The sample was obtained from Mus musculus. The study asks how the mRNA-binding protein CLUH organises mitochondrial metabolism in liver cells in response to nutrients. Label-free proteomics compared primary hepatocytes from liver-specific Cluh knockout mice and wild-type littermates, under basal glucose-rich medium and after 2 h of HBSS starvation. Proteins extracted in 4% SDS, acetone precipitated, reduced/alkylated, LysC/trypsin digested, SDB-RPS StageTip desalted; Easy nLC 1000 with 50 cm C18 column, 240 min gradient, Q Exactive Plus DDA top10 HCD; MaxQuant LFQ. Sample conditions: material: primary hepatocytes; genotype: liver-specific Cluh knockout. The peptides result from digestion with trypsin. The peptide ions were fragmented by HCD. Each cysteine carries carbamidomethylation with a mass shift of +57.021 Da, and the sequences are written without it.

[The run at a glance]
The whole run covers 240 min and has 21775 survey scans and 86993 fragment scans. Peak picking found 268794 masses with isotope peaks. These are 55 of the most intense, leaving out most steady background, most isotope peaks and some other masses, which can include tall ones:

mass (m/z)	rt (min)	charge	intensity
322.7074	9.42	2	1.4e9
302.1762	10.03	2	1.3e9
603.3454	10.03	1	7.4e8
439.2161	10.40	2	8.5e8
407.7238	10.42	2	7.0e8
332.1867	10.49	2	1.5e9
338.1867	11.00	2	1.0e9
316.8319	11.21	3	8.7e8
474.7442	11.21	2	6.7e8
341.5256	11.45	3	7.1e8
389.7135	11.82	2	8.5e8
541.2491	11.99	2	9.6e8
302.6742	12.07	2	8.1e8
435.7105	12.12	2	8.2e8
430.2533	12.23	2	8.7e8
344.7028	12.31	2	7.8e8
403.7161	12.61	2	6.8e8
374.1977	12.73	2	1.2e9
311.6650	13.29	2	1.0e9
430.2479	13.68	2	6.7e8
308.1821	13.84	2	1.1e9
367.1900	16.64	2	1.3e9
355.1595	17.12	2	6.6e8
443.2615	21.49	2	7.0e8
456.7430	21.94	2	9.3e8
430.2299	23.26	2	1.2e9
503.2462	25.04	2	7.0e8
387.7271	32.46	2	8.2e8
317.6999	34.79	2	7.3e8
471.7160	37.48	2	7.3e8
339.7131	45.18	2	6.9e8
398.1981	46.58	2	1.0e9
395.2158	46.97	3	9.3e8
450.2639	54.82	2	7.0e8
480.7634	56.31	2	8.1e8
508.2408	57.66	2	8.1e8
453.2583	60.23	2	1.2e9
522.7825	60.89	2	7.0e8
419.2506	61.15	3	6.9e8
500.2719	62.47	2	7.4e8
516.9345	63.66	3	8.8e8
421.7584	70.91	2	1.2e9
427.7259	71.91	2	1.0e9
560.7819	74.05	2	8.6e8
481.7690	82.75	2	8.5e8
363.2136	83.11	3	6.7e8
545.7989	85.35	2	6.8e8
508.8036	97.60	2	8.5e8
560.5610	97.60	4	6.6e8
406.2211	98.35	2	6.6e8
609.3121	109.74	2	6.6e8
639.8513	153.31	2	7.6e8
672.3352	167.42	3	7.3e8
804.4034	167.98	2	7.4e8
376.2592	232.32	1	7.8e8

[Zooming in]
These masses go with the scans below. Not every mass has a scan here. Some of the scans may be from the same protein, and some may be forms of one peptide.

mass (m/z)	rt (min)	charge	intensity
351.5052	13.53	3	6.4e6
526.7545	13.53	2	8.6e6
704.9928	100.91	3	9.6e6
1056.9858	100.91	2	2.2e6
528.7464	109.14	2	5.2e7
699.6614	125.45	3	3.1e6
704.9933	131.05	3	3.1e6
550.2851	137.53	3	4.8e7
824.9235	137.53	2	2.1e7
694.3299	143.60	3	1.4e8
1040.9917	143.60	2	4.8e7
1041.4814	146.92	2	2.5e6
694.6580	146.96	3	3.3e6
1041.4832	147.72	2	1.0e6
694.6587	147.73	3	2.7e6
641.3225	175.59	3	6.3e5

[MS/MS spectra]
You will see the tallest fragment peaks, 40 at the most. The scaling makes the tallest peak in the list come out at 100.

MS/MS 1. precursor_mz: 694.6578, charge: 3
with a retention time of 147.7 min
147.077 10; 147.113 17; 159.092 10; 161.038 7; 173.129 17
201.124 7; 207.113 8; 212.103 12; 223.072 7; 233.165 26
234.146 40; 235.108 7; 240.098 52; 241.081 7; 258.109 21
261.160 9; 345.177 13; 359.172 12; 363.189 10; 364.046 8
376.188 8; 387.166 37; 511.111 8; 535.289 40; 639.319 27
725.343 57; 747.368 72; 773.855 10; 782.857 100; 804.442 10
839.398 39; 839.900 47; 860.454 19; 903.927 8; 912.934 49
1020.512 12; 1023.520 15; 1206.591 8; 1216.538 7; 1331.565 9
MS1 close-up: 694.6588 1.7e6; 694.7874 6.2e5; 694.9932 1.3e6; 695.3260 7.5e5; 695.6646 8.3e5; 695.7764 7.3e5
Interpretation: EQFLDGDAWTN[Deamidated]RWVESK - good
From: Calreticulin (Calr, P14211)
Assignments: 147.11 (y(1)); 234.15 (y(2)); 363.19 (y(3)); 804.44 (y(6)); 1020.51 (y(8)); 1206.59 (y(9)); 639.32 (y(10)²⁺); 725.34 (y(12)²⁺); 782.86 (y(13)²⁺); 839.40 (y(14)²⁺); 912.93 (y(15)²⁺); 258.11 (b(2)); 345.18 (y(3)-H2O); 773.86 (y(13)-H2O²⁺); 903.93 (y(15)-H2O²⁺); 240.10 (b(2)-H2O); 241.08 (b(2)-NH3); 387.17 (b(3)-H2O); 233.17 (internal-FL-CO); 261.16 (internal-FL); 359.17 (internal-AWT); 376.19 (internal-FLD); 159.09 (imm W); 839.90 (y(14)²⁺ M+1)

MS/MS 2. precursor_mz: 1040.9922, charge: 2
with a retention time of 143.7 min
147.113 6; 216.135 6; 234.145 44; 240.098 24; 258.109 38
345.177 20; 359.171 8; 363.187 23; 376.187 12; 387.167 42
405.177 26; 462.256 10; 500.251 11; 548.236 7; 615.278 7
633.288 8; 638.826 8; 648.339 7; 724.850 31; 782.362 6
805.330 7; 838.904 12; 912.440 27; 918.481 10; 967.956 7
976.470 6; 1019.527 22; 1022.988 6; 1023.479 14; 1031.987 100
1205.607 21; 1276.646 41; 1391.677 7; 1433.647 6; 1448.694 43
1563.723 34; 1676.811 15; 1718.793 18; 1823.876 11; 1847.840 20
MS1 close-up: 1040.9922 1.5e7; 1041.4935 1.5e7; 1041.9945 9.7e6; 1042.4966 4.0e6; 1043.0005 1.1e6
Compared with scan 1, the neutral mass is about 0.98 Da lighter. Shared peaks include scan 1's b(2), y(1), y(2) and y(3). Shifted by that mass, divided by the ion's charge: that scan's y(8) to 1019.53, y(9) to 1205.61, y(10)²⁺ to 638.83, y(12)²⁺ to 724.85, y(13)²⁺ to 782.36.
Interpretation: EQFLDGDAWTNRWVESK - firm
From: Calreticulin (Calr, P14211)
Assignments: 147.11 (y(1)); 234.15 (y(2)); 363.19 (y(3)); 462.26 (y(4)); 648.34 (y(5)); 918.48 (y(7)); 1019.53 (y(8)); 1205.61 (y(9)); 1276.65 (y(10)); 638.83 (y(10)²⁺); 1391.68 (y(11)); 1448.69 (y(12)); 724.85 (y(12)²⁺); 1563.72 (y(13)); 782.36 (y(13)²⁺); 1676.81 (y(14)); 838.90 (y(14)²⁺); 1823.88 (y(15)); 912.44 (y(15)²⁺); 976.47 (y(16)²⁺); 258.11 (b(2)); 405.18 (b(3)); 633.29 (b(5)); 805.33 (b(7)); 1433.65 (b(12)); 1718.79 (b(14)); 1847.84 (b(15)); 216.14 (y(2)-H2O); 345.18 (y(3)-H2O); 240.10 (b(2)-H2O); 387.17 (b(3)-H2O); 500.25 (b(4)-H2O); 615.28 (b(5)-H2O); 1031.99 (precursor-H2O²⁺); 359.17 (internal-AWT); 376.19 (internal-FLD)

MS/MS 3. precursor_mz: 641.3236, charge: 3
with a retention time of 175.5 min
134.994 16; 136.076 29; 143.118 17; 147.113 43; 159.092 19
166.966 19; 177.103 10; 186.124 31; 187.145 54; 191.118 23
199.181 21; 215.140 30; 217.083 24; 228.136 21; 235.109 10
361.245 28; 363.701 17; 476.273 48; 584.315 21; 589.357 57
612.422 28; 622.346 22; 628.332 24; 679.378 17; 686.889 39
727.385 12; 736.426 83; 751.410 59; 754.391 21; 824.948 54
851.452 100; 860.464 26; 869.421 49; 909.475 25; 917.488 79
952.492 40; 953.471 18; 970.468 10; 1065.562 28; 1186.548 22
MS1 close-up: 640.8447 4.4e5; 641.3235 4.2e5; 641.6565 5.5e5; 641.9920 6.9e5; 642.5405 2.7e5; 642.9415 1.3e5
Interpretation: no reliable match

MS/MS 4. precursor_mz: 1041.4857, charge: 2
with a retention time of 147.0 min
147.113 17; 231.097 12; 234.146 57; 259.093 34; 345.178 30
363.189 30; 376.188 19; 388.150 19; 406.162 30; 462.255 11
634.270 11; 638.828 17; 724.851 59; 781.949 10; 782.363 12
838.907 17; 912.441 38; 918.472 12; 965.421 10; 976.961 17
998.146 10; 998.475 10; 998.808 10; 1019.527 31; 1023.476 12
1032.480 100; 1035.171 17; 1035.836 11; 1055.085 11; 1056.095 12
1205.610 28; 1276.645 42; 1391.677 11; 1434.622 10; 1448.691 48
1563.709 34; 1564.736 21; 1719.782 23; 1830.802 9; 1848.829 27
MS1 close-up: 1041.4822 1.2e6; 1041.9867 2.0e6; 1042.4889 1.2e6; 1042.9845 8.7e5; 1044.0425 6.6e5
The same neutral mass as scan 1, in a different charge state. A modification may sit on another residue here, which would move the fragments between the two sites. Recurring here: scan 1's y(1), y(2) and y(3).
Interpretation: EQ[Deamidated]FLDGDAWTNRWVESK - firm
From: Calreticulin (Calr, P14211)
Assignments: 147.11 (y(1)); 234.15 (y(2)); 363.19 (y(3)); 462.26 (y(4)); 918.47 (y(7)); 1019.53 (y(8)); 1205.61 (y(9)); 1276.65 (y(10)); 638.83 (y(10)²⁺); 1391.68 (y(11)); 1448.69 (y(12)); 724.85 (y(12)²⁺); 1563.71 (y(13)); 782.36 (y(13)²⁺); 838.91 (y(14)²⁺); 912.44 (y(15)²⁺); 976.96 (y(16)²⁺); 259.09 (b(2)); 406.16 (b(3)); 634.27 (b(5)); 1434.62 (b(12)); 1719.78 (b(14)); 1848.83 (b(15)); 345.18 (y(3)-H2O); 388.15 (b(3)-H2O); 1830.80 (b(15)-H2O); 231.10 (a(2)); 1032.48 (precursor-H2O²⁺); 376.19 (internal-FLD)

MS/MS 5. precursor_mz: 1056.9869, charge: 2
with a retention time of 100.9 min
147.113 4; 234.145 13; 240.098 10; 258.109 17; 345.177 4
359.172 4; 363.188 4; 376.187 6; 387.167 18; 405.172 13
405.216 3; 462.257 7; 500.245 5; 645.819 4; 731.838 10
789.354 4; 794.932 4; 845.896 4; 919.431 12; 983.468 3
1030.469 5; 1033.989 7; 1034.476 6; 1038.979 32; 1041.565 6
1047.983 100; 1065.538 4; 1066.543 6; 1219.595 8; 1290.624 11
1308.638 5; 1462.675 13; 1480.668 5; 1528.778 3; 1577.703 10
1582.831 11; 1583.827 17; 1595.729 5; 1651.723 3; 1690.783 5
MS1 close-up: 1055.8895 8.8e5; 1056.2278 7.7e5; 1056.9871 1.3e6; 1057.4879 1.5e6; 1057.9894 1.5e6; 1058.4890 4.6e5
Relative to scan 2, the neutral mass is about 31.99 Da heavier. The peaks in common include that scan's b(2), y(1), y(2), y(3) and y(4). Shifted by that mass: scan 2's y(10) to 1308.64.
Interpretation: EQFLDGDAWTNRW[Dioxidation]VESK - fair; or EQFLDGDAW[Dioxidation]TNRWVESK - speculative
From: Calreticulin (Calr, P14211)
Assignments (first sequence): 147.11 (y(1)); 234.15 (y(2)); 363.19 (y(3)); 462.26 (y(4)); 1308.64 (y(10)); 258.11 (b(2)); 1651.72 (b(13)); 345.18 (y(3)-H2O); 1219.60 (y(9)-H2O); 1290.62 (y(10)-H2O); 645.82 (y(10)-H2O²⁺); 1462.68 (y(12)-H2O); 731.84 (y(12)-H2O²⁺); 1577.70 (y(13)-H2O); 789.35 (y(13)-H2O²⁺); 1690.78 (y(14)-H2O); 845.90 (y(14)-H2O²⁺); 919.43 (y(15)-H2O²⁺); 983.47 (y(16)-H2O²⁺); 240.10 (b(2)-H2O); 387.17 (b(3)-H2O); 1047.98 (precursor-H2O²⁺); 359.17 (internal-AWT); 376.19 (internal-FLD)

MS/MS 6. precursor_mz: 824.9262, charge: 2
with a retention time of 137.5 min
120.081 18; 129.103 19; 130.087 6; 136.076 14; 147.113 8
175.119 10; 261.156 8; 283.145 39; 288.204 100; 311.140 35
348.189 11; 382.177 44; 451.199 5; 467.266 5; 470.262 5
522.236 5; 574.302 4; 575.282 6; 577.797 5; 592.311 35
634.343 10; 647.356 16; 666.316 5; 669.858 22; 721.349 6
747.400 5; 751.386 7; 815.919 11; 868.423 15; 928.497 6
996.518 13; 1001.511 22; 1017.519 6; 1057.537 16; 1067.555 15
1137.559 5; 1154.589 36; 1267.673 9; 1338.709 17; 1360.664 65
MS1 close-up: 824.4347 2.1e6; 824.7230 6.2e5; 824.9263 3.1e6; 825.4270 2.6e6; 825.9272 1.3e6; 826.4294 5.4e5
Interpretation: FYALSAKFEPFSNK - firm
From: Calreticulin (Calr, P14211)
Assignments: 147.11 (y(1)); 261.16 (y(2)); 348.19 (y(3)); 592.31 (y(5)); 721.35 (y(6)); 868.42 (y(7)); 996.52 (y(8)); 1067.56 (y(9)); 1267.67 (y(11)); 634.34 (y(11)²⁺); 1338.71 (y(12)); 669.86 (y(12)²⁺); 751.39 (y(13)²⁺); 311.14 (b(2)); 382.18 (b(3)); 928.50 (b(8)); 1057.54 (b(9)); 1154.59 (b(10)); 577.80 (b(10)²⁺); 129.10 (y(1)-H2O); 130.09 (y(1)-NH3); 574.30 (y(5)-H2O); 575.28 (y(5)-NH3); 1137.56 (b(10)-NH3); 283.15 (a(2)); 815.92 (precursor-H2O²⁺); 120.08 (imm F); 136.08 (imm Y)

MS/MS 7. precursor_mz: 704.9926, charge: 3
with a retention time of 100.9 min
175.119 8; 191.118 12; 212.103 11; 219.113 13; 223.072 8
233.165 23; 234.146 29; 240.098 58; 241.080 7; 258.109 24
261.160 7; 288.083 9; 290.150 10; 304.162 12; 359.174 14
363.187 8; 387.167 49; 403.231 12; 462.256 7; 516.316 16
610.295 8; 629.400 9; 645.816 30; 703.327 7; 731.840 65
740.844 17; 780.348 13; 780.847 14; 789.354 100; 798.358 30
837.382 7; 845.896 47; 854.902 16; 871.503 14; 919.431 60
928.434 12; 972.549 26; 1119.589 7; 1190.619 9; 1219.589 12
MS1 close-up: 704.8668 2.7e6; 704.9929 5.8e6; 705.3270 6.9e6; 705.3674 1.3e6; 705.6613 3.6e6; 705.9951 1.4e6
Interpretation: EQFLDGDAWTNRW[Dioxidation]VESK - speculative; or EQFLDGDAW[Dioxidation]TNRWVESK - speculative
From: Calreticulin (Calr, P14211), if the peptide is right
Assignments (first sequence): 234.15 (y(2)); 363.19 (y(3)); 462.26 (y(4)); 740.84 (y(12)²⁺); 798.36 (y(13)²⁺); 854.90 (y(14)²⁺); 928.43 (y(15)²⁺); 258.11 (b(2)); 1219.59 (y(9)-H2O); 610.30 (y(9)-H2O²⁺); 645.82 (y(10)-H2O²⁺); 703.33 (y(11)-H2O²⁺); 731.84 (y(12)-H2O²⁺); 789.35 (y(13)-H2O²⁺); 845.90 (y(14)-H2O²⁺); 919.43 (y(15)-H2O²⁺); 240.10 (b(2)-H2O); 241.08 (b(2)-NH3); 387.17 (b(3)-H2O); 233.17 (internal-FL-CO); 261.16 (internal-FL); 288.08 (internal-DGD); 359.17 (internal-AWT)

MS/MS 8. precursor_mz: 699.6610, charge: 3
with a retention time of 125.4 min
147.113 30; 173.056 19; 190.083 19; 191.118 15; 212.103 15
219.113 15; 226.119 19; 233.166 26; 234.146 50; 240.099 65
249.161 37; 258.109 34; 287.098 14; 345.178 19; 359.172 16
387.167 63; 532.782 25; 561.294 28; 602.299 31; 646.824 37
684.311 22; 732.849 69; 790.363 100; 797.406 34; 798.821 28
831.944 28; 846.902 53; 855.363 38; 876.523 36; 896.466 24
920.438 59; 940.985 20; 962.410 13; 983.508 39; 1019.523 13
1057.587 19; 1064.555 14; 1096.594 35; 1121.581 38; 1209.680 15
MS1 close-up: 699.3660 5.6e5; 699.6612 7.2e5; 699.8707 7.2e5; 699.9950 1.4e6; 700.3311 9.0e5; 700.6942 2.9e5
Against scan 2, this peptide measures about 15.99 Da heavier. Recurring here: that scan's b(2), y(1), y(2) and y(8). Shifted by that mass, divided by the ion's charge: that scan's y(10)²⁺ to 646.82, y(12)²⁺ to 732.85, y(13)²⁺ to 790.36, y(14)²⁺ to 846.90, y(15)²⁺ to 920.44.
Interpretation: EQFLDGDAW[Oxidation]TNRWVESK - fair
From: Calreticulin (Calr, P14211), if the peptide is right
Assignments: 147.11 (y(1)); 234.15 (y(2)); 1019.52 (y(8)); 646.82 (y(10)²⁺); 732.85 (y(12)²⁺); 790.36 (y(13)²⁺); 846.90 (y(14)²⁺); 920.44 (y(15)²⁺); 258.11 (b(2)); 345.18 (y(3)-H2O); 602.30 (y(9)-H2O²⁺); 240.10 (b(2)-H2O); 387.17 (b(3)-H2O); 173.06 (internal-DG)

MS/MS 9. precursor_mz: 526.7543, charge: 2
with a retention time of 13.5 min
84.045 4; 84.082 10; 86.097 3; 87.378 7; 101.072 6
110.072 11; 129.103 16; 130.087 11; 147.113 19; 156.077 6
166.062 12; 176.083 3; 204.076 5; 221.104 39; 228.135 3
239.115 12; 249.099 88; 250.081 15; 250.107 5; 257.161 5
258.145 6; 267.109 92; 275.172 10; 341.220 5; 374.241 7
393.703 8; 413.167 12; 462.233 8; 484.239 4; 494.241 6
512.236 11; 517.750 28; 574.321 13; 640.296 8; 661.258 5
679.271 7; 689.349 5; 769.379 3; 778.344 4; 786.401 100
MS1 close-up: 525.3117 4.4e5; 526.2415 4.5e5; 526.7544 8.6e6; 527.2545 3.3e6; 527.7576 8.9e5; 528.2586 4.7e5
Interpretation: EHPDAEVQK - firm
From: Thiopurine S-methyltransferase (Tpmt, O55060)
Assignments: 147.11 (y(1)); 275.17 (y(2)); 374.24 (y(3)); 574.32 (y(5)); 689.35 (y(6)); 786.40 (y(7)); 393.70 (y(7)²⁺); 462.23 (y(8)²⁺); 267.11 (b(2)); 679.27 (b(6)); 778.34 (b(7)); 129.10 (y(1)-H2O); 130.09 (y(1)-NH3); 257.16 (y(2)-H2O); 258.15 (y(2)-NH3); 769.38 (y(7)-NH3); 249.10 (b(2)-H2O); 661.26 (b(6)-H2O); 239.12 (a(2)); 517.75 (precursor-H2O²⁺); 228.14 (internal-VQ); 413.17 (internal-PDAE); 512.24 (internal-PDAEV); 640.30 (internal-PDAEVQ); 84.05 (imm E-H2O); 84.08 (imm K-NH3); 101.07 (imm Q); 110.07 (imm H)

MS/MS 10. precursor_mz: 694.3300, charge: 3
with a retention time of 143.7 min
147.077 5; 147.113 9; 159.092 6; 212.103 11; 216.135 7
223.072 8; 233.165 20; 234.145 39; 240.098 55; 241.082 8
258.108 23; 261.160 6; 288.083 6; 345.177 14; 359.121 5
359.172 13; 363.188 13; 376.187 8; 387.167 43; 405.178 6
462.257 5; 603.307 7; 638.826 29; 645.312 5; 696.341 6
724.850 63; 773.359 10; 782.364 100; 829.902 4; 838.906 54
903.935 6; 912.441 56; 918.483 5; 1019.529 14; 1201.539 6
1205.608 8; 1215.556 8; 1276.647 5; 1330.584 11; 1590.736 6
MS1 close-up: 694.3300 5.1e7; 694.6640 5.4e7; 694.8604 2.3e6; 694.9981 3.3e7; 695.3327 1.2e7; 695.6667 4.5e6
The same neutral mass as scan 2, in a different charge state and at about the same time. Recurring here: scan 2's y(8), y(9), y(10), y(10)²⁺, y(12)²⁺, y(13)²⁺, y(14)²⁺ and y(15)²⁺.
Interpretation: EQFLDGDAWTNRWVESK - firm
From: Calreticulin (Calr, P14211)
Assignments: 147.11 (y(1)); 234.15 (y(2)); 363.19 (y(3)); 462.26 (y(4)); 918.48 (y(7)); 1019.53 (y(8)); 1205.61 (y(9)); 603.31 (y(9)²⁺); 1276.65 (y(10)); 638.83 (y(10)²⁺); 696.34 (y(11)²⁺); 724.85 (y(12)²⁺); 782.36 (y(13)²⁺); 838.91 (y(14)²⁺); 912.44 (y(15)²⁺); 258.11 (b(2)); 405.18 (b(3)); 216.14 (y(2)-H2O); 345.18 (y(3)-H2O); 773.36 (y(13)-H2O²⁺); 829.90 (y(14)-H2O²⁺); 903.94 (y(15)-NH3²⁺); 240.10 (b(2)-H2O); 241.08 (b(2)-NH3); 387.17 (b(3)-H2O); 233.17 (internal-FL-CO); 261.16 (internal-FL); 288.08 (internal-DGD); 359.12 (internal-DGDA); 359.17 (internal-AWT); 376.19 (internal-FLD); 159.09 (imm W)

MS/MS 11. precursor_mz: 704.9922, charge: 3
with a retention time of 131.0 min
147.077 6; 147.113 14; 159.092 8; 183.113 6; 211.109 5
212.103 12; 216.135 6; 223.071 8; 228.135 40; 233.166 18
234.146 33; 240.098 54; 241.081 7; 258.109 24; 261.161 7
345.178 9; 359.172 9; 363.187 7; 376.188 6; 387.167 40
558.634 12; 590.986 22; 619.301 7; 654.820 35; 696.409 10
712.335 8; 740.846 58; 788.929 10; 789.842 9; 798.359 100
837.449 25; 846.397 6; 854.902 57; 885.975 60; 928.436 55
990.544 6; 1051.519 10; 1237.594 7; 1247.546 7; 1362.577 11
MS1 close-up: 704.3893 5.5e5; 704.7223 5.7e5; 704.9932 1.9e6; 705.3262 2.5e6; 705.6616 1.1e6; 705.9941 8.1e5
Against scan 2, the neutral mass is about 31.98 Da heavier. Shared peaks include that scan's b(2), y(1), y(2) and y(3). Shifted by that mass, divided by the ion's charge: scan 2's y(8) to 1051.52, y(9) to 1237.59, y(10)²⁺ to 654.82, y(12)²⁺ to 740.85, y(13)²⁺ to 798.36.
Interpretation: EQFLDGDAWTNRW[Dioxidation]VESK - fair
From: Calreticulin (Calr, P14211), if the peptide is right
Assignments: 147.11 (y(1)); 234.15 (y(2)); 363.19 (y(3)); 1051.52 (y(8)); 1237.59 (y(9)); 619.30 (y(9)²⁺); 654.82 (y(10)²⁺); 712.34 (y(11)²⁺); 740.85 (y(12)²⁺); 798.36 (y(13)²⁺); 854.90 (y(14)²⁺); 928.44 (y(15)²⁺); 258.11 (b(2)); 216.14 (y(2)-H2O); 345.18 (y(3)-H2O); 789.84 (y(13)-NH3²⁺); 240.10 (b(2)-H2O); 241.08 (b(2)-NH3); 387.17 (b(3)-H2O); 233.17 (internal-FL-CO); 261.16 (internal-FL); 359.17 (internal-AWT); 376.19 (internal-FLD); 159.09 (imm W)

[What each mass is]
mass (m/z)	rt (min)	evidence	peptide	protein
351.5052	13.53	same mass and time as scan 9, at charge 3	EHPDAEVQK	Tpmt
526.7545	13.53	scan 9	EHPDAEVQK	Tpmt
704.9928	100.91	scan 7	EQFLDGDAWTNRW[Dioxidation]VESK (only a guess)	Calr, if the peptide is right
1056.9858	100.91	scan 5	EQFLDGDAWTNRW[Dioxidation]VESK (site uncertain)	Calr
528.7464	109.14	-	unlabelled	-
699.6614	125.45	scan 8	EQFLDGDAW[Oxidation]TNRWVESK (uncertain)	Calr, if the peptide is right
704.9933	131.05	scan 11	EQFLDGDAWTNRW[Dioxidation]VESK (uncertain)	Calr, if the peptide is right
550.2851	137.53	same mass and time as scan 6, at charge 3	FYALSAKFEPFSNK	Calr
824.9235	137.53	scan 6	FYALSAKFEPFSNK	Calr
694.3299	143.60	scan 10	EQFLDGDAWTNRWVESK	Calr
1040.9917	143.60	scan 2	EQFLDGDAWTNRWVESK	Calr
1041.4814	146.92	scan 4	EQ[Deamidated]FLDGDAWTNRWVESK	Calr
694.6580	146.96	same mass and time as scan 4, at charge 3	EQ[Deamidated]FLDGDAWTNRWVESK	Calr
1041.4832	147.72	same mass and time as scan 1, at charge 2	EQFLDGDAWTN[Deamidated]RWVESK	Calr
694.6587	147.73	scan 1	EQFLDGDAWTN[Deamidated]RWVESK	Calr
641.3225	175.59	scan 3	unlabelled	-

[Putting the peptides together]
- Scans 1, 2, 4, 5, 6 and 10: 2 peptides of Calreticulin (Calr, P14211). These scans cover residues 25-41 and 74-87 of its 416 residues. Scans 7, 8 and 11 may belong here too.